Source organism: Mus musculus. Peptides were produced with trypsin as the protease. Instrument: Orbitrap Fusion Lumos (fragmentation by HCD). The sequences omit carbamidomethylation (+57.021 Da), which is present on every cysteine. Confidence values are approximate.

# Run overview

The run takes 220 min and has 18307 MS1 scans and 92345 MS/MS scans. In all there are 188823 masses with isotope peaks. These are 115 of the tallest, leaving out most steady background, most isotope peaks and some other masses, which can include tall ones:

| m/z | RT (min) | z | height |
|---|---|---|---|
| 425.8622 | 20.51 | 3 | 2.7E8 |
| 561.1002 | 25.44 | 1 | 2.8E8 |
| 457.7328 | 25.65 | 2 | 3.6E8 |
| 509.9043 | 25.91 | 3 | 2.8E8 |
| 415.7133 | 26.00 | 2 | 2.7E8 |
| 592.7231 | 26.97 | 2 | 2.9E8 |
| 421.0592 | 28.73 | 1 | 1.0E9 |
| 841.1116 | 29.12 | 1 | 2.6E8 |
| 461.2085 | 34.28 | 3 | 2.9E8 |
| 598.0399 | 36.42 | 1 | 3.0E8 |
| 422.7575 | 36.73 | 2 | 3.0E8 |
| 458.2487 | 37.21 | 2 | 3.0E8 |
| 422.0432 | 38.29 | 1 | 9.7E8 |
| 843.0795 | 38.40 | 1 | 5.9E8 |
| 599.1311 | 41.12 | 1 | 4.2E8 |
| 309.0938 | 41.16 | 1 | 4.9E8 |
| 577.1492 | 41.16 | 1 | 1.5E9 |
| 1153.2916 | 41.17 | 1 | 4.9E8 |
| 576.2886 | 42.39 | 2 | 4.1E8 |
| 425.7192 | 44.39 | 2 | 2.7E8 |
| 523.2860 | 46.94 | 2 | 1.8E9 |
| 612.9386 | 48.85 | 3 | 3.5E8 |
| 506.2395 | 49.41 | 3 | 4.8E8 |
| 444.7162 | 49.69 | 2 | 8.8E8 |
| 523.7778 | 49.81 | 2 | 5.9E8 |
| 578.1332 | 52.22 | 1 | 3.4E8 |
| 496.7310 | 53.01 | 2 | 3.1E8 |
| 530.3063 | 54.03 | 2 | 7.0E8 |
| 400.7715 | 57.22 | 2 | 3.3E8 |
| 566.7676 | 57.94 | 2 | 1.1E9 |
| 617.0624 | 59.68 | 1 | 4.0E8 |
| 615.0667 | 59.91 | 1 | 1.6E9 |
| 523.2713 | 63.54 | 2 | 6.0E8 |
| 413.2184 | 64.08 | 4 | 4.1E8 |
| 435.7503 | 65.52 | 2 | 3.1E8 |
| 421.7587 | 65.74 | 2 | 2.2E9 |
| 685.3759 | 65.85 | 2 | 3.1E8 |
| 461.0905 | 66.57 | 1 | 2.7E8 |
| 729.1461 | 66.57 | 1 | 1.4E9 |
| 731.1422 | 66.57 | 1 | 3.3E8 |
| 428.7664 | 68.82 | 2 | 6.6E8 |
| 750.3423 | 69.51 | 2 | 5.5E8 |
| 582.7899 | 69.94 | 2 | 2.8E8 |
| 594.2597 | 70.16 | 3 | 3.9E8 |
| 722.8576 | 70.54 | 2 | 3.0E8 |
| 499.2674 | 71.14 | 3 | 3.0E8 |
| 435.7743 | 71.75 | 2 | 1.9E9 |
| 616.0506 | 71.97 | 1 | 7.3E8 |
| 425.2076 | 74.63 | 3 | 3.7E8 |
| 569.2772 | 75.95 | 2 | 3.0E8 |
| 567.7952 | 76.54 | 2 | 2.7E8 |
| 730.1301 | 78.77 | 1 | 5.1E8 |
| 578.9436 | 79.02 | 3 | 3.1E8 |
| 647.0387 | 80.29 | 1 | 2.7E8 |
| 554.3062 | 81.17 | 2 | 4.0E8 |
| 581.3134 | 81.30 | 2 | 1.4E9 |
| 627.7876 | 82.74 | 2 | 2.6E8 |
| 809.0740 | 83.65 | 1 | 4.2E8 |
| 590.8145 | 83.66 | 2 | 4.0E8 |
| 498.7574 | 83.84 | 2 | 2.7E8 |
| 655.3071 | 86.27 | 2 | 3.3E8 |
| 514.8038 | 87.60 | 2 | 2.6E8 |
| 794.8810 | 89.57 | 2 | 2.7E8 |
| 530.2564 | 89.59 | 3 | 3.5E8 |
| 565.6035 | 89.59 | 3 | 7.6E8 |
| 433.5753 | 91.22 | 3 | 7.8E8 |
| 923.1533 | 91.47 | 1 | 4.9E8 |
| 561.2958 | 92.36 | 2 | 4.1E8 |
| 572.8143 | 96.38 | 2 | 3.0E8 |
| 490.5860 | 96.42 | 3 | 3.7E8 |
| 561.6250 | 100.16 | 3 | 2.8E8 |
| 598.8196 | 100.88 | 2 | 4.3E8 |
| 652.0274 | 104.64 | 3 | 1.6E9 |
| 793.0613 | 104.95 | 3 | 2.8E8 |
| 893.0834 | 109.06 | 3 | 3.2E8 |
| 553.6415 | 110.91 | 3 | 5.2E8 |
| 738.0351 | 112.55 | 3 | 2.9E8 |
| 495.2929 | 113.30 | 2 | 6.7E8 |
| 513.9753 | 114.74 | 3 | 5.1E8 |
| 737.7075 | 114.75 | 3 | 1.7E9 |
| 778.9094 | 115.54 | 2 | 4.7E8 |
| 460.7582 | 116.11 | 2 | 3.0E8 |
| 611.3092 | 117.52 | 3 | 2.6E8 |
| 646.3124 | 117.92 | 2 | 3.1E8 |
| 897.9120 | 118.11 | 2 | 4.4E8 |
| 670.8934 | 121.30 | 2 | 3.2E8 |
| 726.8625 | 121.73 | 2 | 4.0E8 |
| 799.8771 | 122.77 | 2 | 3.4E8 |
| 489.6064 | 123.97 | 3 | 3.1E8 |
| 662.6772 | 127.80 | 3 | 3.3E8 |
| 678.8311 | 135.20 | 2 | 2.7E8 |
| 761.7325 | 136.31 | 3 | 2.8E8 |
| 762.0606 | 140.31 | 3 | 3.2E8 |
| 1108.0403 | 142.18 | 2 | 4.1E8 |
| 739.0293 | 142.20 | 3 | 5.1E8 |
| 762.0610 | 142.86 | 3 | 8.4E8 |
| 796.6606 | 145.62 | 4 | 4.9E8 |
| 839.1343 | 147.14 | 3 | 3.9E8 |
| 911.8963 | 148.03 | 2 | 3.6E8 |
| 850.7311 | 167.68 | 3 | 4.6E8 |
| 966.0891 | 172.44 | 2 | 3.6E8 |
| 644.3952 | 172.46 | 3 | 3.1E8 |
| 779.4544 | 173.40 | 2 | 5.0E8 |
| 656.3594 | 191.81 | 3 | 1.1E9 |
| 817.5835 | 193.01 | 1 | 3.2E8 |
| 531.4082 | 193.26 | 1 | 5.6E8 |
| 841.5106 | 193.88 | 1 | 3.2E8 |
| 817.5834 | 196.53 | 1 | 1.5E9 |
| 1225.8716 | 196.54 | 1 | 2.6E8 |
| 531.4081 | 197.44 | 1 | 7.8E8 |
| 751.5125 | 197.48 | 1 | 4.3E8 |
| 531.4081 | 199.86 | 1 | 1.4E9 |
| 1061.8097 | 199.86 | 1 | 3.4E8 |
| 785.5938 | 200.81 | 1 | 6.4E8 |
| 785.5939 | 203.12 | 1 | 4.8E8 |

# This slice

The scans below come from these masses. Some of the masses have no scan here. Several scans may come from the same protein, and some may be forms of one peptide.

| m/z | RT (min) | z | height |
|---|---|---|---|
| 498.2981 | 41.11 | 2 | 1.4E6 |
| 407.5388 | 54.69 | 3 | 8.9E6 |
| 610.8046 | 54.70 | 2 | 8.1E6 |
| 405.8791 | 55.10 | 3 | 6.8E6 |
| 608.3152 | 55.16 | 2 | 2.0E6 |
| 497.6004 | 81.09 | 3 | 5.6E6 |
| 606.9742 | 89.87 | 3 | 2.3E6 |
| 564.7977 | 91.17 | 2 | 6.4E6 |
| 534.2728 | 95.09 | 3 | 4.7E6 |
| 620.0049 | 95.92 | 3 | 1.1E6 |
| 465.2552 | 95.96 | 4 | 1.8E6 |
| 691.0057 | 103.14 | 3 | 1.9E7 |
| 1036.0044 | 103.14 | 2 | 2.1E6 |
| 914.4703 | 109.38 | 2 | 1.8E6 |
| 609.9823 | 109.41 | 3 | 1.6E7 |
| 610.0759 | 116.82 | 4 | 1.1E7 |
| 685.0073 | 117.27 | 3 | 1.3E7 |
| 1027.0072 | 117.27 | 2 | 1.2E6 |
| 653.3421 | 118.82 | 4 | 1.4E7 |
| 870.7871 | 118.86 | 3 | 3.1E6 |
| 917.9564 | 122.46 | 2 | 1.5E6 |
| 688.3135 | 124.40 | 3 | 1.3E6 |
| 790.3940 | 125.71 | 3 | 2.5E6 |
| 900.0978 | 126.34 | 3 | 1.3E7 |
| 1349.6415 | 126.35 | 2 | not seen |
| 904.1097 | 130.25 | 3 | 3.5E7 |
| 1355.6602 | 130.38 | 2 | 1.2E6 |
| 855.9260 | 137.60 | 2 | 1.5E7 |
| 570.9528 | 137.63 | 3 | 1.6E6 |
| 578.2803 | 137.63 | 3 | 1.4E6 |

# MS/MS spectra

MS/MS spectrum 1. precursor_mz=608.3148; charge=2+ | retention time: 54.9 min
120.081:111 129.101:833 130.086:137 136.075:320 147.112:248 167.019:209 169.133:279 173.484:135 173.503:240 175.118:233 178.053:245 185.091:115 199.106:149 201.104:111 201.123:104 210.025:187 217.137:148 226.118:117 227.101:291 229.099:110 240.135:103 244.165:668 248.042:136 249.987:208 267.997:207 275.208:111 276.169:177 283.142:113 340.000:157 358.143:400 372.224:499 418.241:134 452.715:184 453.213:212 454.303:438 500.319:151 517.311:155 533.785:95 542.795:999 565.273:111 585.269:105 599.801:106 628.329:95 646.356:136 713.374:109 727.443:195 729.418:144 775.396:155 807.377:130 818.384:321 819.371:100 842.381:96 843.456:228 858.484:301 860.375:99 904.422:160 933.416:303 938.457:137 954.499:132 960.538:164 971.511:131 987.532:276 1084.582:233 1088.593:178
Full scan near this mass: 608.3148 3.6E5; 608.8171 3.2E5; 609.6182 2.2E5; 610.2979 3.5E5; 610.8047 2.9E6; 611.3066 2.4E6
Candidates:
#1 MPEMNIKPQK (prob. 0.99)
What each peak is:
mz,ion
129.101,y1-18
130.086,y1-17
147.112,y1
201.104,a2
229.099,b2
358.143,b3
372.224,y3
500.319,y4
533.785,y9-18(2+)
542.795,y9(2+)
585.269,internal-PEMNI
599.801,precursor-17(2+)
727.443,y6
858.484,y7
987.532,y8
1084.582,y9

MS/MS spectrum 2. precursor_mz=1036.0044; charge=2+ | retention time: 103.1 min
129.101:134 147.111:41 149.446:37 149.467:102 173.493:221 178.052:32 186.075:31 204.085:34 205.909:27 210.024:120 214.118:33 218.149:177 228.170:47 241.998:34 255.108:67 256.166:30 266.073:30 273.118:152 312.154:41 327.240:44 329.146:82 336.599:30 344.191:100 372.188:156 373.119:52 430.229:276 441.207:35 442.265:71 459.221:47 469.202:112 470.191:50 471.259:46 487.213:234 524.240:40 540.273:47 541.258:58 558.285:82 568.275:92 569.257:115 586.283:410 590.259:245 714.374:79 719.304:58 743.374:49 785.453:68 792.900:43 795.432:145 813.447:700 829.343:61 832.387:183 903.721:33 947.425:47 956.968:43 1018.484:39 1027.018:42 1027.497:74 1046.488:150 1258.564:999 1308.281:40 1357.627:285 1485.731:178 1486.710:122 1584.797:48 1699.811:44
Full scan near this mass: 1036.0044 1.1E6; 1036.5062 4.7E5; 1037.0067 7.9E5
Candidates:
#1 GTNVDVKVPDVDLECPDAK (prob. 0.99)
What each peak is:
mz,ion
129.101,y1-18
147.111,y1
214.118,internal-NV
218.149,y2
228.170,internal-VK
255.108,b3-18
273.118,b3
312.154,internal-VPD
327.240,internal-VKV
329.146,internal-NVD
344.191,a4
372.188,b4
373.119,internal-CPD
430.229,y4
442.265,internal-VDVK
459.221,a5
469.202,b5-18
470.191,b5-17
487.213,b5
558.285,a6
568.275,b6-18
569.257,b6-17
586.283,b6
590.259,y5
714.374,b7
719.304,y6
743.374,y13(2+)
785.453,a8
792.900,y14(2+)
795.432,b8-18
813.447,b8
832.387,y7
947.425,y8
956.968,y17(2+)
1027.497,precursor-17(2+)
1046.488,y9
1258.564,y11
1357.627,y12
1485.731,y13
1584.797,y14
1699.811,y15

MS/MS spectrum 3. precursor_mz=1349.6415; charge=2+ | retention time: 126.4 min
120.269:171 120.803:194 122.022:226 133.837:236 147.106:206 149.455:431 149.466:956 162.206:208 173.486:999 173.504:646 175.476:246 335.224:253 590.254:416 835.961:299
Candidates:
#1 VEGELKGPEVDVDVGDIDIECPEGK (prob. 0.60)
What each peak is:
mz,ion
590.254,y5

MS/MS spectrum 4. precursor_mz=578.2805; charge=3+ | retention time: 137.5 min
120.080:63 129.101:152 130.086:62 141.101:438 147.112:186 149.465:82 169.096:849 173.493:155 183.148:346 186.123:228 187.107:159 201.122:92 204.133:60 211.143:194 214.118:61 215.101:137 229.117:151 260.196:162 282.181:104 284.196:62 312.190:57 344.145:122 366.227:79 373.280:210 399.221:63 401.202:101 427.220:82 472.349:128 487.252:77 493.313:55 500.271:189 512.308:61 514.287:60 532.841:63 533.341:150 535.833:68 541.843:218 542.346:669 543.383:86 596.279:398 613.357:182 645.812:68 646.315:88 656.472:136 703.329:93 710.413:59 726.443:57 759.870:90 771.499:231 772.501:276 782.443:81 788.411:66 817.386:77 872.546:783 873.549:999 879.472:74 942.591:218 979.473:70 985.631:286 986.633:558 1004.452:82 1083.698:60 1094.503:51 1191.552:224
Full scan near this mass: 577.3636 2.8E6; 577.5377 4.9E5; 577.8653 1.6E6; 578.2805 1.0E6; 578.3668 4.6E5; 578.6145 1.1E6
Candidates:
#1 VDIDVPDLDIEGPEGK, carrying a sodium ion in place of a proton (+21.982 Da) at an undetermined site (prob. 0.90)
What each peak is:
mz,ion
129.101,y1-18
130.086,y1-17
147.112,y1
186.123,y2-18
187.107,a2
204.133,y2
215.101,b2
487.252,y5
596.279,y11(2+)
645.812,y12(2+)
646.315,y12(2+)+i
703.329,y13(2+)
759.870,y14(2+)
817.386,y15(2+)
979.473,y9
1004.452,b9
1094.503,y10
1191.552,y11

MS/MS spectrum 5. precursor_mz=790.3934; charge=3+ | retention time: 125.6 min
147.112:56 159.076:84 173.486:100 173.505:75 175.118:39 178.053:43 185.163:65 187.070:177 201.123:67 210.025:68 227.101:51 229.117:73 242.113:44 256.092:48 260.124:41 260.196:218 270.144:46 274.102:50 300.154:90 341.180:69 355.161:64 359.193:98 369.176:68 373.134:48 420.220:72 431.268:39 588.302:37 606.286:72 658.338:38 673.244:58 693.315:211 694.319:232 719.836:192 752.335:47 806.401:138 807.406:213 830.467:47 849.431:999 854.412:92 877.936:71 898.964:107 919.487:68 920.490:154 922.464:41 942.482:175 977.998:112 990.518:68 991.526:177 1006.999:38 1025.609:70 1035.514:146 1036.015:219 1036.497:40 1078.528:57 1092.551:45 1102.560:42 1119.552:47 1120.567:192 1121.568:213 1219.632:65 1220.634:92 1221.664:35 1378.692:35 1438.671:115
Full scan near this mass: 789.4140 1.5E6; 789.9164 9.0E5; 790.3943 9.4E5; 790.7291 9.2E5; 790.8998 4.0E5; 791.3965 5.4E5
Candidates:
#1 GEIDASVPEMEADLRGPQVDIK (prob. 0.90)
What each peak is:
mz,ion
147.112,y1
159.076,a2
187.070,b2
256.092,internal-DAS-18
260.196,y2
274.102,internal-DAS
300.154,b3
673.244,internal-PEMEAD
849.431,y15(2+)
898.964,y16(2+)
942.482,y17(2+)
977.998,y18(2+)
1025.609,y9
1035.514,y19(2+)
1036.015,y19(2+)+i

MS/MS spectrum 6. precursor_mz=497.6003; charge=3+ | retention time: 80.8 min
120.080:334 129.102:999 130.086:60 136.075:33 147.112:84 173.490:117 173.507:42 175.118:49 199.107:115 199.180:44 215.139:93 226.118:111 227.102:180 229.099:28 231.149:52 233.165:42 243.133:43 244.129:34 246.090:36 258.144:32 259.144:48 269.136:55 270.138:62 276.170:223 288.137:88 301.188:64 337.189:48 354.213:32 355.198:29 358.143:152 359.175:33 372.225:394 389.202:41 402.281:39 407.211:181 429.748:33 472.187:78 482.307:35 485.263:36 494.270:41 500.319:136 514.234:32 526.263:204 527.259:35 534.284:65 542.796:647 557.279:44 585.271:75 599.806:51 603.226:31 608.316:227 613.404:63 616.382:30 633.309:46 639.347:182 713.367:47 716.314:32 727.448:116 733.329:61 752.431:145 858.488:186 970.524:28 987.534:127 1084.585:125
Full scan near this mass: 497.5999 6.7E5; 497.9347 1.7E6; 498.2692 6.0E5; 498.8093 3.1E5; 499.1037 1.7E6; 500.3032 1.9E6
Relative to scan 1, the neutral mass is about 275.16 Da heavier. The peaks in common include that scan's y1, y3, y4, y6, y7, y8, y9 and y9(2+). Shifted by that mass: scan 1's b3 to 633.309 (b5 here).
Candidates:
#1 FKMPEMNIKPQK (prob. 0.99)
What each peak is:
mz,ion
120.080,immonium F
129.102,y1-18
130.086,y1-17
147.112,y1
199.107,internal-PE-28
226.118,internal-PQ
227.102,internal-PE
229.099,internal-MP
246.090,internal-MN
258.144,y2-17
259.144,b2-17
276.170,b2
354.213,y3-18
355.198,y3-17
358.143,internal-MPE
359.175,internal-MNI
372.225,y3
389.202,b3-18
407.211,b3
429.748,y7(2+)
472.187,internal-PEMN
482.307,y4-18
485.263,y8-18(2+)
494.270,y8(2+)
500.319,y4
534.284,y9-17(2+)
542.796,y9(2+)
585.271,internal-PEMNI
599.806,b10-18(2+)
608.316,y10(2+)
613.404,y5
633.309,b5
713.367,internal-PEMNIK
727.448,y6
858.488,y7
987.534,y8
1084.585,y9

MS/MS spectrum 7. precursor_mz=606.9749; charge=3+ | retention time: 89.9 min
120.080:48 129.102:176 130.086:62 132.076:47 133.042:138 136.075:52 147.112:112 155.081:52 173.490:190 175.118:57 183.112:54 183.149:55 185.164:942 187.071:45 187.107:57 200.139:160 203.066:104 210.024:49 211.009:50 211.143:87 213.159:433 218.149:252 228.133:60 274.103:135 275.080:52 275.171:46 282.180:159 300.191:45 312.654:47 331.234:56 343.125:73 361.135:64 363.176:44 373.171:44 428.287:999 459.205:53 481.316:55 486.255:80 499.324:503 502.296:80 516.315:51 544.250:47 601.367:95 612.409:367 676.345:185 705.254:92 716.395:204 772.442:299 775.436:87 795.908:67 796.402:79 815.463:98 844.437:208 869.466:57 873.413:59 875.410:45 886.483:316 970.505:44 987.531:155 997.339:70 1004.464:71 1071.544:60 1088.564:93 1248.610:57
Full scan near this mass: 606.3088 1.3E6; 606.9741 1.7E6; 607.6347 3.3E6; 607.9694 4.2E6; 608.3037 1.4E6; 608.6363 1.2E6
Candidates:
#1 MPGFKGEGAEVDVNLQK (prob. 0.90)
What each peak is:
mz,ion
120.080,immonium F
129.102,y1-18
130.086,y1-17
147.112,y1
275.171,y2
502.296,y4
601.367,y5
716.395,y6
795.908,y15(2+)
796.402,y15(2+)+i
815.463,y7
844.437,y16(2+)
875.410,b9

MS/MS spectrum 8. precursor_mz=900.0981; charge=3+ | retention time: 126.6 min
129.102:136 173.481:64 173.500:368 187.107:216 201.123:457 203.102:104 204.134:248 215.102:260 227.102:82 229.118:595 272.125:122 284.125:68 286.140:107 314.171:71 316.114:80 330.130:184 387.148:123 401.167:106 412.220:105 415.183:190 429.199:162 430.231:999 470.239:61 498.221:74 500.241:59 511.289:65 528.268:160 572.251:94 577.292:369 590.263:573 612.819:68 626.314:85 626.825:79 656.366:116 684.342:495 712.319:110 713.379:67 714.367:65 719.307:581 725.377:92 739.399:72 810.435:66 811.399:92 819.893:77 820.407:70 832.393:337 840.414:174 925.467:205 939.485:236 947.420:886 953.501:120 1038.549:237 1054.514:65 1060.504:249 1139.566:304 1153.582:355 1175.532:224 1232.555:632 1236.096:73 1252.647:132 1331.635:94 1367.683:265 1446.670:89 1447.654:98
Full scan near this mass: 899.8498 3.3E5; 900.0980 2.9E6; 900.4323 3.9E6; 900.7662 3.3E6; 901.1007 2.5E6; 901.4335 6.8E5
Candidates:
#1 VEGELKGPEVDVDVGDIDIECPEGK (prob. 0.99)
What each peak is:
mz,ion
129.102,y1-18
187.107,y2-17
201.123,a2
204.134,y2
215.102,internal-VD
227.102,internal-PE
229.118,b2
272.125,internal-DVG
284.125,internal-GPE
286.140,b3
314.171,internal-VDV
316.114,internal-EGE
330.130,internal-DVD
401.167,internal-GDID
412.220,y4-18
415.183,b4
429.199,internal-EGEL
430.231,y4
470.239,b9(2+)
528.268,b5
572.251,y5-18
577.292,b11(2+)
590.263,y5
626.825,b12(2+)
656.366,b6
684.342,b13(2+)
713.379,b7
719.307,y6
810.435,b8
811.399,b16-17(2+)
819.893,b16(2+)
832.393,y7
939.485,b9
947.420,y8
1038.549,b10
1060.504,y9
1153.582,b11
1175.532,y10
1232.555,y11
1252.647,b12
1331.635,y12
1367.683,b13
1446.670,y13

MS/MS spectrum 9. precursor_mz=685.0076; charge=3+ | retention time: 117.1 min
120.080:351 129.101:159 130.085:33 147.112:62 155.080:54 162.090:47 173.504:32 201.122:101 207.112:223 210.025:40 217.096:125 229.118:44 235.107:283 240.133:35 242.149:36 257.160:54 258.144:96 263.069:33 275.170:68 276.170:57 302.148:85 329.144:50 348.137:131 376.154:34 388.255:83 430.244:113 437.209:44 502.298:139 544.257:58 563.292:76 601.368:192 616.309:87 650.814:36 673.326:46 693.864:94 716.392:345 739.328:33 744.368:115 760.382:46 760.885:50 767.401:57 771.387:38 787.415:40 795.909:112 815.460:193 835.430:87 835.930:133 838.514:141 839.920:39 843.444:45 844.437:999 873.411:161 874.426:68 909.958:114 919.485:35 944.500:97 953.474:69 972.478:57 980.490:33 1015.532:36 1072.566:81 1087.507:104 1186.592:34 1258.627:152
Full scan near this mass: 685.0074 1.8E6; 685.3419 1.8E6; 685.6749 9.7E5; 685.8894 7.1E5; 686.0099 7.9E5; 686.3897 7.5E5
Against scan 7, the neutral mass is about 234.10 Da heavier. Shared peaks include that scan's y1, y2, y4, y5, y6, y7, y15(2+) and y16(2+).
Candidates:
#1 FSMPGFKGEGAEVDVNLQK (prob. 0.99)
What each peak is:
mz,ion
120.080,immonium F
129.101,y1-18
130.085,y1-17
147.112,y1
155.080,internal-PG
201.122,internal-EV-28
207.112,a2
217.096,b2-18
229.118,internal-EV
235.107,b2
242.149,internal-LQ
257.160,y2-18
258.144,y2-17
275.170,y2
276.170,internal-FK
302.148,internal-PGF
329.144,internal-DVN
348.137,b3-18
388.255,y3
430.244,internal-PGFK
502.298,y4
563.292,y16(3+)
601.368,y5
616.309,internal-PGFKGE
693.864,y13(2+)
716.392,y6
767.401,y14(2+)
795.909,y15(2+)
815.460,y7
835.430,y16-18(2+)
835.930,y16-17(2+)
844.437,y16(2+)
909.958,y17(2+)
944.500,y8
953.474,y18(2+)
1015.532,y9
1072.566,y10
1258.627,y12

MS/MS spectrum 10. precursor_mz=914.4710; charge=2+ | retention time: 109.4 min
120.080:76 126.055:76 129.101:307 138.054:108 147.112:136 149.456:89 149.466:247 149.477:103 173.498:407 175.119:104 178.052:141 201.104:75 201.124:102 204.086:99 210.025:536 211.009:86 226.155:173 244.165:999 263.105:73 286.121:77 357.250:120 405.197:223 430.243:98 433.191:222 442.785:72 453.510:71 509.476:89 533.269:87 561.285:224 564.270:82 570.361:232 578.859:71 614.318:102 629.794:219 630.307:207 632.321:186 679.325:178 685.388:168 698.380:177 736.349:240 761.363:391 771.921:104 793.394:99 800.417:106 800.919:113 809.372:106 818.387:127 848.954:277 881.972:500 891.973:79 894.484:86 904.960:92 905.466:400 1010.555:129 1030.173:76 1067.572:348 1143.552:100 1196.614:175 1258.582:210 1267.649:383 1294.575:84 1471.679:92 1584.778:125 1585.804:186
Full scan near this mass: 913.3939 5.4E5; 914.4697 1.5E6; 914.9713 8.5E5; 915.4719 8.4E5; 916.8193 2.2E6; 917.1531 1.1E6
Candidates:
#1 MPGFKAEGPEVDVNLPK (prob. 0.99)
What each peak is:
mz,ion
120.080,immonium F
129.101,y1-18
147.112,y1
201.104,a2
226.155,y2-18
244.165,y2
286.121,b3
357.250,y3
405.197,a4
430.243,internal-PGFK
433.191,b4
561.285,b5
570.361,y5
614.318,b6-18
629.794,b12(2+)
632.321,b6
679.325,b13(2+)
685.388,y6
698.380,y13(2+)
736.349,b14(2+)
761.363,b7
771.921,y14(2+)
800.417,y15(2+)
800.919,y15(2+)+i
818.387,b8
848.954,y16(2+)
905.466,precursor-18(2+)
1010.555,y9
1067.572,y10
1143.552,b11
1196.614,y11
1258.582,b12
1267.649,y12
1471.679,b14
1584.778,b15

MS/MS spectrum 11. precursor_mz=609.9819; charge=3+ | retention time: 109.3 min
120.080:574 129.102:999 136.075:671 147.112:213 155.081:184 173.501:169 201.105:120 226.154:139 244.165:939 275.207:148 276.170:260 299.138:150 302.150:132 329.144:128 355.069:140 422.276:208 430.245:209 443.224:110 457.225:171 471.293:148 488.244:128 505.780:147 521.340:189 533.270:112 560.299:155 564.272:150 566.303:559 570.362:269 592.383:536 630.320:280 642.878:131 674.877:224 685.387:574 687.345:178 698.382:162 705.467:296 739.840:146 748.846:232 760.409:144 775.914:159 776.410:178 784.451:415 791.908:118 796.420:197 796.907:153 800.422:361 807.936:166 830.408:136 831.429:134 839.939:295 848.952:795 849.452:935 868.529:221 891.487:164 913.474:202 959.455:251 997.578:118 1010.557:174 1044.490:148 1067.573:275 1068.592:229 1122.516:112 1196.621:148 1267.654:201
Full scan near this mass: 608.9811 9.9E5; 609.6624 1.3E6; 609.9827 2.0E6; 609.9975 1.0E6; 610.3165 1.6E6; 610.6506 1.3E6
Same neutral mass as scan 10, in a different charge state and at about the same time. Shared peaks include that scan's y6, y9, y10, y11, y12, y13(2+), y15(2+) and y16(2+).
Candidates:
#1 MPGFKAEGPEVDVNLPK (prob. 0.99)
What each peak is:
mz,ion
120.080,immonium F
129.102,y1-18
147.112,y1
201.105,a2
226.154,y2-18
244.165,y2
302.150,internal-PGF
329.144,internal-DVN
430.245,internal-PGFK
471.293,y4
505.780,y9(2+)
566.303,y16(3+)
570.362,y5
630.320,internal-PGFKAE
685.387,y6
698.382,y13(2+)
784.451,y7
791.908,y15-17(2+)
800.422,y15(2+)
839.939,y16-18(2+)
848.952,y16(2+)
849.452,y16(2+)+i
1010.557,y9
1044.490,b10
1067.573,y10
1196.621,y11
1267.654,y12

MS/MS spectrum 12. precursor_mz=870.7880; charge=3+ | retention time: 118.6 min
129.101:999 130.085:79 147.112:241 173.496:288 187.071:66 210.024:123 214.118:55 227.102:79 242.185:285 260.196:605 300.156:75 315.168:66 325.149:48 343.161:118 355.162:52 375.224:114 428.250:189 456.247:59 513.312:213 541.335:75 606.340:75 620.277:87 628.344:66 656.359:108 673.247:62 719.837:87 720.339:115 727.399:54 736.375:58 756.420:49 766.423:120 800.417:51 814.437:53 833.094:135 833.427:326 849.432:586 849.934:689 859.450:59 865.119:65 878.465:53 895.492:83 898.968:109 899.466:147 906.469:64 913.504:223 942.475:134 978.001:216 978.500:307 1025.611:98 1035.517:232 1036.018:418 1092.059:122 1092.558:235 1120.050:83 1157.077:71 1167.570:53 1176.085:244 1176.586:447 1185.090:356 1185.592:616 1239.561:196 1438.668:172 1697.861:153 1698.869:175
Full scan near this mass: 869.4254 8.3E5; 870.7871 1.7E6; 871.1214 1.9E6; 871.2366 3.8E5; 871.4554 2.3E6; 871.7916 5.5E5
Relative to scan 5, this peptide measures about 241.18 Da heavier. Recurring here: scan 5's y1, y2, y9, y15(2+), y16(2+), y17(2+), y18(2+) and y19(2+). Moved by the same mass: that scan's b2 to 428.250 (b4 here), b3 to 541.335 (b5 here).
Candidates:
#1 LKGEIDASVPEMEADLRGPQVDIK (prob. 0.99)
What each peak is:
mz,ion
129.101,y1-18
130.085,y1-17
147.112,y1
187.071,internal-GE
227.102,internal-PE
242.185,b2
260.196,y2
300.156,internal-GEI
315.168,internal-KGE
343.161,internal-QVD
375.224,y3
428.250,b4
456.247,internal-QVDI
513.312,y9(2+)
541.335,b5
606.340,y11(2+)
656.359,b6
673.247,internal-PEMEAD
727.399,b7
736.375,y13(2+)
756.420,y7
814.437,b8
833.094,y23(3+)
833.427,y23(3+)+i
849.432,y15(2+)
849.934,y15(2+)+i
865.119,precursor-17(3+)
895.492,b9-18
898.968,y16(2+)
899.466,y16(2+)+i
913.504,b9
942.475,y17(2+)
978.001,y18(2+)
978.500,y18(2+)+i
1025.611,y9
1035.517,y19(2+)
1036.018,y19(2+)+i
1092.059,y20(2+)
1092.558,y20(2+)+i
1167.570,b22-17(2+)
1176.085,b22(2+)
1176.586,y22-17(2+)
1185.090,y22(2+)
1185.592,y22(2+)+i
1697.861,y15
1698.869,y15+i

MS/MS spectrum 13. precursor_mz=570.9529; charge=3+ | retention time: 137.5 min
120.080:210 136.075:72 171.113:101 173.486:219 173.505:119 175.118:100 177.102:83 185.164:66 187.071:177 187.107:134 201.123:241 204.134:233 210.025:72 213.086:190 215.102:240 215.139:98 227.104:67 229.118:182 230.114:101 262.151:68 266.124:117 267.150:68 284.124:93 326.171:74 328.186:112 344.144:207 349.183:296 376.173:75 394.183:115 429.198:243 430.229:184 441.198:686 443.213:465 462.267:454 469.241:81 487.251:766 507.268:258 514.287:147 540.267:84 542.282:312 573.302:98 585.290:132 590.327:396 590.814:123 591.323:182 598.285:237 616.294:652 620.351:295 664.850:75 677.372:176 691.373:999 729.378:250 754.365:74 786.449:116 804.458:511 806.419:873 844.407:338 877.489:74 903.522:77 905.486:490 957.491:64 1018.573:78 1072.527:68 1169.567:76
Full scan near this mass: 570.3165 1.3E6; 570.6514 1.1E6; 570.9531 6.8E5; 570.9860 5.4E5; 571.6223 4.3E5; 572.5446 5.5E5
Compared with scan 4, the neutral mass is about 21.98 Da lighter. The peaks in common include scan 4's b2, y2 and y5. Moved by the same mass, divided by the ion's charge: scan 4's y9 to 957.491, y11 to 1169.567, y11(2+) to 585.290.
Candidates:
#1 VDIDVPDLDIEGPEGK (prob. 0.99)
What each peak is:
mz,ion
187.107,a2
204.134,y2
215.102,b2
284.124,internal-EGP
326.171,internal-PDL
328.186,b3
344.144,internal-DID
430.229,y4
441.198,internal-PDLD
443.213,b4
469.241,y5-18
487.251,y5
514.287,a5
542.282,b5
585.290,y11(2+)
598.285,y6-18
616.294,y6
729.378,y7
754.365,b7
844.407,y8
957.491,y9
1169.567,y11
Another precursor seems to contribute: HQQLLGEVLTQLSSR (3+, m/z 570.32): y1 175.118, y2 262.151, b2 266.124, y3 349.183, b3 394.183, y4 462.267, b4 507.268, y5 590.327, b5 620.351, b6 677.372, y6 691.373, y7 804.458, b7 806.419, y8 903.522, b8 905.486, b9 1018.573

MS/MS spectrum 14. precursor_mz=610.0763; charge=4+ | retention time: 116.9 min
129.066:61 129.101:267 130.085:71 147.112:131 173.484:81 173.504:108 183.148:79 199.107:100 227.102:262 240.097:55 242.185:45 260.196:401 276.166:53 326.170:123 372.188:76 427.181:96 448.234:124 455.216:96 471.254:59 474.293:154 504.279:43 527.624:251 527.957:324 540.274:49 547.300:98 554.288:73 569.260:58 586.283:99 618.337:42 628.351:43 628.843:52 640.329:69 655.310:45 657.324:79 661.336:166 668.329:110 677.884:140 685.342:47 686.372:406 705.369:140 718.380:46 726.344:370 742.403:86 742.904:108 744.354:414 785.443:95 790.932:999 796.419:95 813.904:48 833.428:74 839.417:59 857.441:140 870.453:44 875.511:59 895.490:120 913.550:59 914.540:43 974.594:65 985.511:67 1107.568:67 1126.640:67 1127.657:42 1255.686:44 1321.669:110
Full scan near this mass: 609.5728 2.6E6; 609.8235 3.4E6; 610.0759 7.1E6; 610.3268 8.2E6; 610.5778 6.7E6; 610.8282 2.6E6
Candidates:
#1 GKADVDASLPEVEGGVKVPDVDIK (prob. 0.99)
What each peak is:
mz,ion
129.101,y1-18
130.085,y1-17
147.112,y1
199.107,internal-PE-28
227.102,internal-PE
242.185,y2-18
260.196,y2
326.170,internal-PEV
372.188,b4
427.181,internal-PDVD
455.216,internal-PEVE
471.254,b5
474.293,y4
527.624,y15(3+)
527.957,y15(3+)+i
569.260,b6-17
586.283,b6
628.351,y12(2+)
657.324,b7
677.884,y13(2+)
686.372,y6
726.344,b8-18
742.403,y14(2+)
742.904,y14(2+)+i
744.354,b8
785.443,y7
790.932,y15(2+)
839.417,b9-18
857.441,b9
913.550,y8
1126.640,y11
1255.686,y12

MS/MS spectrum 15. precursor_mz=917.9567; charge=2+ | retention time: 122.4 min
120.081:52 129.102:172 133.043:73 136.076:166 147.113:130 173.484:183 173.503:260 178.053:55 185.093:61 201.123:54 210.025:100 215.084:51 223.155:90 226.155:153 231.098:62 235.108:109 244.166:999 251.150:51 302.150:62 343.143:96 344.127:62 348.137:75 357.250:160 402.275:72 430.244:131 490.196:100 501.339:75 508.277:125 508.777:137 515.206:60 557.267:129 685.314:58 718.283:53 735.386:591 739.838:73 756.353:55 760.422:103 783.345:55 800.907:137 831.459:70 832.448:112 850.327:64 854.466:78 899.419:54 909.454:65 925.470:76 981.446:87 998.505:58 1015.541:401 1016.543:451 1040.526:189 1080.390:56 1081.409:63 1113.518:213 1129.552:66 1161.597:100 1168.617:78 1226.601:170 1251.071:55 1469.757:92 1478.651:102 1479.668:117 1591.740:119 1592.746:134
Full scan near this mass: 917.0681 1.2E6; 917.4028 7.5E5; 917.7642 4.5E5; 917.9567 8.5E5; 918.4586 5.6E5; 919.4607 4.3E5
Candidates:
#1 FSMPGFKGEGPEVDIPK (prob. 0.99)
What each peak is:
mz,ion
120.081,immonium F
129.102,y1-18
147.113,y1
226.155,y2-18
235.108,b2
244.166,y2
302.150,internal-PGF
348.137,b3-18
357.250,y3
430.244,internal-PGFK
735.386,y14(2+)
739.838,b14(2+)
800.907,y15(2+)
854.466,y8
909.454,precursor-17(2+)
981.446,b9
1040.526,y10
1168.617,y11
1469.757,y14
1478.651,b14
1591.740,b15
1592.746,b15+i
Another precursor seems to contribute: MTEQPMMCAYCVTEPSAGSDVAAIK (3+, m/z 916.40): y4 402.275, b4 490.196, y5 501.339, y8 760.422, y9 831.459, y11 1015.541

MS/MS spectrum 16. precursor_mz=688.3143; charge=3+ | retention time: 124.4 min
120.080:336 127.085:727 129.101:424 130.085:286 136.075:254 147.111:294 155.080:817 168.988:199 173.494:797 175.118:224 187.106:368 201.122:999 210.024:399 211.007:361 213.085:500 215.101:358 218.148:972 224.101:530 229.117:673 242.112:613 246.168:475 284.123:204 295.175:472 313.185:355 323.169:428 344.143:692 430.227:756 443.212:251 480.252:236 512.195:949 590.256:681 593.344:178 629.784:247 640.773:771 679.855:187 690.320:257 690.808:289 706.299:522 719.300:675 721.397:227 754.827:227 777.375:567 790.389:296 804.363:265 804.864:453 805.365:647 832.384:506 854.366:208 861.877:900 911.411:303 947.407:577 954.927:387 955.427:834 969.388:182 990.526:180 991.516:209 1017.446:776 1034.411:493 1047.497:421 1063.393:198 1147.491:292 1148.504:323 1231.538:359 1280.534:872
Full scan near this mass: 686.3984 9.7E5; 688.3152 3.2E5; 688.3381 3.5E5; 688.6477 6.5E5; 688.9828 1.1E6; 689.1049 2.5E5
Candidates:
#1 GPSVDVEVPDVDLECPDAK and a sodium ion in place of a proton (+21.982 Da), position not fixed by the fragments (prob. 0.90)
What each peak is:
mz,ion
127.085,a2
129.101,y1-18
130.085,y1-17
147.111,y1
155.080,b2
187.106,internal-SV
201.122,y2-17
213.085,internal-PD
215.101,internal-VD
218.148,y2
224.101,b3-18
229.117,internal-VE
242.112,b3
284.123,internal-PDA
323.169,b4-18
344.143,internal-DVE
430.227,y4
443.212,internal-VDVE
590.256,y5
640.773,y11(2+)
719.300,y6
754.827,y13(2+)
804.363,y14(2+)
804.864,y14(2+)+i
805.365,y14(2+)+2i
832.384,y7
861.877,y15(2+)
911.411,y16(2+)
947.407,y8
954.927,y17(2+)
955.427,y17(2+)+i
1017.446,b10
1231.538,b12
1280.534,y11

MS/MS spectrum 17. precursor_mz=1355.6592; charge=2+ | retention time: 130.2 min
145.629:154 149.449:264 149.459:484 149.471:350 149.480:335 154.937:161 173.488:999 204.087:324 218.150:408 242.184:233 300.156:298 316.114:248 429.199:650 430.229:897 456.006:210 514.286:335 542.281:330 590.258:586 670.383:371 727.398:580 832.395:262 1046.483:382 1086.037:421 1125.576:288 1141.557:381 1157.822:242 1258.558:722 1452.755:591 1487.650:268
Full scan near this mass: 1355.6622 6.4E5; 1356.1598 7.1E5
Relative to scan 16, the neutral mass is about 647.38 Da heavier. Recurring here: scan 16's y2, y4, y5 and y7.
Candidates:
#1 LEGELKGPSVDVEVPDVDLECPDAK (prob. 0.99)
What each peak is:
mz,ion
218.150,y2
242.184,internal-LK
300.156,b3
316.114,internal-EGE
429.199,b4
430.229,y4
514.286,a5
542.281,b5
590.258,y5
670.383,b6
727.398,b7
832.395,y7
1046.483,y9
1125.576,b11
1141.557,y21(2+)
1258.558,y11
1452.755,b14

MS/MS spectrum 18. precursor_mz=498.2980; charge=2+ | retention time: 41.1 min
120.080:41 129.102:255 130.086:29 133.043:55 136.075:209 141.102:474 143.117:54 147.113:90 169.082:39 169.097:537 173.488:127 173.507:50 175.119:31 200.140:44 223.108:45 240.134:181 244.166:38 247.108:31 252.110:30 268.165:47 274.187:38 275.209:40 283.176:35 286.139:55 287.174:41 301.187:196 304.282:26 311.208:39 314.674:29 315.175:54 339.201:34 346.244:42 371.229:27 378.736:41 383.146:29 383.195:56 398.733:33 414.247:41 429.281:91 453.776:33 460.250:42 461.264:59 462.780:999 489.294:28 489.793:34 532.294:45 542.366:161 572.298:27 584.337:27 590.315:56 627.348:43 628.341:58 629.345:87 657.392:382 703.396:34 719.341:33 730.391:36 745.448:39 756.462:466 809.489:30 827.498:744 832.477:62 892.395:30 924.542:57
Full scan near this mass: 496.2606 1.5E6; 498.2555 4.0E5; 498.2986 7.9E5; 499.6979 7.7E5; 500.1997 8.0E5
Candidates:
#1 APAVDIKGPK (prob. 0.99)
What each peak is:
mz,ion
129.102,y1-18
130.086,y1-17
141.102,a2
147.113,y1
169.097,b2
240.134,b3
244.166,y2
268.165,internal-PAV
283.176,y3-18
286.139,internal-AVD
301.187,y3
311.208,a4
339.201,b4
378.736,y7(2+)
383.195,internal-PAVD
414.247,y8(2+)
429.281,y4
453.776,y9-18(2+)
462.780,y9(2+)
489.294,precursor-18(2+)
489.793,precursor-18(2+)+i
542.366,y5
657.392,y6
756.462,y7
809.489,y8-18
827.498,y8
924.542,y9

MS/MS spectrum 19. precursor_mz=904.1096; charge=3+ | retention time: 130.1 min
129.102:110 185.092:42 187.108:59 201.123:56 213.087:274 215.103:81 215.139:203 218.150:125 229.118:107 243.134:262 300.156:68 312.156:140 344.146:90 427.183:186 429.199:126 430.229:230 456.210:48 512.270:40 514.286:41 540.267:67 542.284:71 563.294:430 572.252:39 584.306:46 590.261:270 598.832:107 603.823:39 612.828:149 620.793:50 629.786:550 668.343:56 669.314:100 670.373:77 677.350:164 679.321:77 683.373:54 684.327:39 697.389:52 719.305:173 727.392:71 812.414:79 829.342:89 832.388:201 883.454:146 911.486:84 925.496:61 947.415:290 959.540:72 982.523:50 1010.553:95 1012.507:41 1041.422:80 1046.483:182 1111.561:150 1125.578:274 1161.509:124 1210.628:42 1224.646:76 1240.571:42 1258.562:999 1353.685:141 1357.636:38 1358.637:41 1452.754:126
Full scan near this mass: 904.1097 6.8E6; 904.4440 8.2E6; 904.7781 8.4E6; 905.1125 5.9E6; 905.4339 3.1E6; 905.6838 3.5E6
Same neutral mass as scan 17, in a different charge state and at about the same time. The peaks in common include that scan's b11, b14, y2, y4, y5, y7, y9 and y11.
Candidates:
#1 LEGELKGPSVDVEVPDVDLECPDAK (prob. 0.99)
What each peak is:
mz,ion
129.102,y1-18
185.092,internal-PS
187.108,internal-SV
201.123,y2-17
213.087,internal-PD
215.103,internal-VD
215.139,a2
218.150,y2
229.118,internal-VE
243.134,b2
300.156,b3
312.156,internal-VPD
344.146,internal-DVE
427.183,internal-PDVD
429.199,b4
430.229,y4
514.286,a5
540.267,internal-PDVDL
542.284,b5
563.294,b11(2+)
572.252,y5-18
590.261,y5
603.823,b12-18(2+)
612.828,b12(2+)
629.786,y11(2+)
668.343,b13-18(2+)
669.314,internal-PDVDLE
670.373,b6
677.350,b13(2+)
679.321,y12(2+)
719.305,y6
832.388,y7
911.486,b9
947.415,y8
1010.553,b10
1046.483,y9
1125.578,b11
1161.509,y10
1224.646,b12
1258.562,y11
1353.685,b13
1357.636,y12
1358.637,y12+i
1452.754,b14

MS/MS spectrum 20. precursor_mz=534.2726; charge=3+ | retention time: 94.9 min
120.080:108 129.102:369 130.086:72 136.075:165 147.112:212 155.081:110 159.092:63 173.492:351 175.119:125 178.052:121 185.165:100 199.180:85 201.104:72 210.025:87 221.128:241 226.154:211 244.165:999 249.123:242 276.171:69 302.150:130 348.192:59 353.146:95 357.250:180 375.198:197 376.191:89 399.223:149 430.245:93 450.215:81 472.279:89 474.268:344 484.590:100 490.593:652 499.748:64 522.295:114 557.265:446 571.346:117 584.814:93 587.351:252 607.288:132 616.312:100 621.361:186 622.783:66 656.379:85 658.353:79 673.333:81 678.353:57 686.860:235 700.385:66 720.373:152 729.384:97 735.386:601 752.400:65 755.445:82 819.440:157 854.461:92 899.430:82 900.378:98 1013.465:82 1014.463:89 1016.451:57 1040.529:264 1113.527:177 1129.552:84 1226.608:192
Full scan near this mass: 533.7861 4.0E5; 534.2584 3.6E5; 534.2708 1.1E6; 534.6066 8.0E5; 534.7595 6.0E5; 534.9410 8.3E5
Relative to scan 15, the neutral mass is about 234.10 Da lighter. Shared peaks include scan 15's y1, y2, y3, y8, y10 and y14(2+). Moved by the same mass, divided by the ion's charge: scan 15's b14(2+) to 622.783 (b12(2+) here).
Candidates:
#1 MPGFKGEGPEVDIPK (prob. 0.99)
What each peak is:
mz,ion
120.080,immonium F
129.102,y1-18
130.086,y1-17
147.112,y1
201.104,a2
226.154,y2-18
244.165,y2
302.150,internal-PGF
357.250,y3
399.223,y7(2+)
430.245,internal-PGFK
472.279,y4
490.593,y14(3+)
571.346,y5
584.814,y11(2+)
616.312,internal-PGFKGE
622.783,b12(2+)
658.353,y12(2+)
678.353,y13-17(2+)
686.860,y13(2+)
700.385,y6
735.386,y14(2+)
854.461,y8
1040.529,y10

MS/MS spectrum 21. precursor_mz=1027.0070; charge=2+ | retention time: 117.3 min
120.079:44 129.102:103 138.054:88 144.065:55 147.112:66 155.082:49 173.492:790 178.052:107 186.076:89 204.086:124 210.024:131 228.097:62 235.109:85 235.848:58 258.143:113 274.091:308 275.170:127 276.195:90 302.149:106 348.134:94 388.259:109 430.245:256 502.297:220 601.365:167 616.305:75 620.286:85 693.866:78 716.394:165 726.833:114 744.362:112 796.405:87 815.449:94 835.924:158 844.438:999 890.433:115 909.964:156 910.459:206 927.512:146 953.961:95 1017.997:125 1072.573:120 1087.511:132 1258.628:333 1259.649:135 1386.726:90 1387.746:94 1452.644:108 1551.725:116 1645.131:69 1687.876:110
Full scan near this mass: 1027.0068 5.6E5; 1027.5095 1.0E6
The same neutral mass as scan 9, at another charge and at about the same time. Recurring here: that scan's y5, y6, y7, y10, y12, y13(2+), y16(2+) and y17(2+).
Candidates:
#1 FSMPGFKGEGAEVDVNLQK (prob. 0.99)
What each peak is:
mz,ion
120.079,immonium F
129.102,y1-18
147.112,y1
155.082,internal-PG
235.109,b2
258.143,y2-17
275.170,y2
302.149,internal-PGF
348.134,b3-18
388.259,y3
430.245,internal-PGFK
502.297,y4
601.365,y5
693.866,y13(2+)
716.394,y6
726.833,b14(2+)
815.449,y7
835.924,y16-17(2+)
844.438,y16(2+)
909.964,y17(2+)
910.459,y17(2+)+i
953.961,b18(2+)
1017.997,precursor-18(2+)
1072.573,y10
1258.628,y12
1386.726,y13
1452.644,b14
1551.725,b15
1687.876,y16

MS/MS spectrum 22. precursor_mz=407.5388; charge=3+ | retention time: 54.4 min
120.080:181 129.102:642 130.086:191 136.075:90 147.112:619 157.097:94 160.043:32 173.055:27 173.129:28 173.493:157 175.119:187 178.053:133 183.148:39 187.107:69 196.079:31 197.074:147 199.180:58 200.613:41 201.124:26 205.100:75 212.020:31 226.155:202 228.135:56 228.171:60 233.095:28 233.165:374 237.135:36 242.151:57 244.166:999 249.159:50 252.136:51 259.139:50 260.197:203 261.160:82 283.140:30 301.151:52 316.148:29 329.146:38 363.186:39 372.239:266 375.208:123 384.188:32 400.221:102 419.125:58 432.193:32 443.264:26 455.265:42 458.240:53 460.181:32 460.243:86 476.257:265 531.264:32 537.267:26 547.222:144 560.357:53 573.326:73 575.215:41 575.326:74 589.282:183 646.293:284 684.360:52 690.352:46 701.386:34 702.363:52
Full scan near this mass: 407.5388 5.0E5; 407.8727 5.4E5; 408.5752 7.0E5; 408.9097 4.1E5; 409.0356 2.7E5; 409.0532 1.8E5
Candidates:
#1 VKGDMDVTMPK (prob. 0.99)
What each peak is:
mz,ion
129.102,y1-18
130.086,y1-17
147.112,y1
200.613,b4(2+)
226.155,y2-18
228.171,b2
244.166,y2
301.151,internal-KGD
375.208,y3
400.221,b4
419.125,internal-GDMD
432.193,internal-KGDM
458.240,y4-18
476.257,y4
531.264,b5
575.326,y5
646.293,b6
690.352,y6

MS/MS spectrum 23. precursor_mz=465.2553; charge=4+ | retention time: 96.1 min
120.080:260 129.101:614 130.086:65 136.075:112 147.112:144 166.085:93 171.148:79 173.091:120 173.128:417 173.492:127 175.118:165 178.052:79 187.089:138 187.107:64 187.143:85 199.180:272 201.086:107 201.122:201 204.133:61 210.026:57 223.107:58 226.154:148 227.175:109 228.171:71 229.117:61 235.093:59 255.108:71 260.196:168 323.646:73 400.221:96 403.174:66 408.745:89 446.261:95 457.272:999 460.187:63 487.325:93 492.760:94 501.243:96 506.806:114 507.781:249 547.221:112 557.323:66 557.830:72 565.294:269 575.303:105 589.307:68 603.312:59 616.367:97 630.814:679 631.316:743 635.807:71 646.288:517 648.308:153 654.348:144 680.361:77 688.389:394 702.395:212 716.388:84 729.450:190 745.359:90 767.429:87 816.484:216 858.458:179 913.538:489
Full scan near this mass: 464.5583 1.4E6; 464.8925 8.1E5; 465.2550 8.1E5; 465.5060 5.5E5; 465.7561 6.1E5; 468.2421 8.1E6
Candidates:
#1 VKGDMDVTVPKLEGELK (prob. 0.99)
What each peak is:
mz,ion
129.101,y1-18
130.086,y1-17
147.112,y1
228.171,b2
260.196,y2
323.646,b6(2+)
400.221,b4
408.745,y7(2+)
446.261,y4
457.272,y8(2+)
506.806,y9(2+)
557.323,y10(2+)
575.303,y5
646.288,b6
654.348,internal-PKLEGE
688.389,y6
745.359,b7
816.484,y7
913.538,y8

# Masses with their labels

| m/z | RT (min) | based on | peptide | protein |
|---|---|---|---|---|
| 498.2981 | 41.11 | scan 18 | APAVDIKGPK | Ahnak |
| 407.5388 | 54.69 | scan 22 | VKGDMDVTMPK | Ahnak |
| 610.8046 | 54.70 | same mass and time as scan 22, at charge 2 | VKGDMDVTMPK | Ahnak |
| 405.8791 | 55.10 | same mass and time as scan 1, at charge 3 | MPEMNIKPQK | Ahnak |
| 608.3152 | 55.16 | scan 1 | MPEMNIKPQK | Ahnak |
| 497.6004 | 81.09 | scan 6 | FKMPEMNIKPQK | Ahnak |
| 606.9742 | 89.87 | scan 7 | MPGFKGEGAEVDVNLQK | Ahnak |
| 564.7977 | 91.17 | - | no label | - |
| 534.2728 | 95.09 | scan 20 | MPGFKGEGPEVDIPK | Ahnak |
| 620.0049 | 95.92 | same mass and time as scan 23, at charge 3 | VKGDMDVTVPKLEGELK | Ahnak |
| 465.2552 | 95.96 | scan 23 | VKGDMDVTVPKLEGELK | Ahnak |
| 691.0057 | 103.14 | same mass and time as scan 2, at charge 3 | GTNVDVKVPDVDLECPDAK | Ahnak |
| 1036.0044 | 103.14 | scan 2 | GTNVDVKVPDVDLECPDAK | Ahnak |
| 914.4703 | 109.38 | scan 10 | MPGFKAEGPEVDVNLPK | Ahnak |
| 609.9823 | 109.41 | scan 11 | MPGFKAEGPEVDVNLPK | Ahnak |
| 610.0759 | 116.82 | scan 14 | GKADVDASLPEVEGGVKVPDVDIK | Ahnak |
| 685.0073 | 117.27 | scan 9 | FSMPGFKGEGAEVDVNLQK | Ahnak |
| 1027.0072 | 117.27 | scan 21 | FSMPGFKGEGAEVDVNLQK | Ahnak |
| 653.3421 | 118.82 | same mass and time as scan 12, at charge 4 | LKGEIDASVPEMEADLRGPQVDIK | Ahnak |
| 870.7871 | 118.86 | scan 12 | LKGEIDASVPEMEADLRGPQVDIK | Ahnak |
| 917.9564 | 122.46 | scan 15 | FSMPGFKGEGPEVDIPK | Ahnak |
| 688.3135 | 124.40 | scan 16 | GPSVDVEVPDVDLECPDAK + a sodium ion in place of a proton (+21.982 Da) (site open) | Ahnak |
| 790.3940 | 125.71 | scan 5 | GEIDASVPEMEADLRGPQVDIK | Ahnak |
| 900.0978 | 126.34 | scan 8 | VEGELKGPEVDVDVGDIDIECPEGK | Ahnak |
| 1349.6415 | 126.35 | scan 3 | VEGELKGPEVDVDVGDIDIECPEGK (uncertain) | Ahnak, if the peptide is right |
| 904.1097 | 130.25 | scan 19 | LEGELKGPSVDVEVPDVDLECPDAK | Ahnak |
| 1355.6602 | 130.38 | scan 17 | LEGELKGPSVDVEVPDVDLECPDAK | Ahnak |
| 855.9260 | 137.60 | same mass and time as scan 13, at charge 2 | VDIDVPDLDIEGPEGK | Ahnak |
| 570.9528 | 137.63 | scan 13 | VDIDVPDLDIEGPEGK | Ahnak |
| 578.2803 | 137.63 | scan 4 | VDIDVPDLDIEGPEGK with a sodium ion in place of a proton (+21.982 Da) (unlocalised) | Ahnak |

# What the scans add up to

- Scans 1, 2, 4, 5, 6, 7, 8, 9, 10, 11, 12, 13, 14, 15, 16, 17, 18, 19, 20, 21, 22 and 23: 18 peptides of AHNAK nucleoprotein (Ahnak, E9Q616). These scans cover residues 1387-1403, 1460-1483, 1513-1529, 1560-1571, 1603-1612, 1637-1655, 1723-1747, 1779-1789, 1860-1875, 1907-1949 and 1981-2016 of its 5656 residues. Scan 3 may belong here too.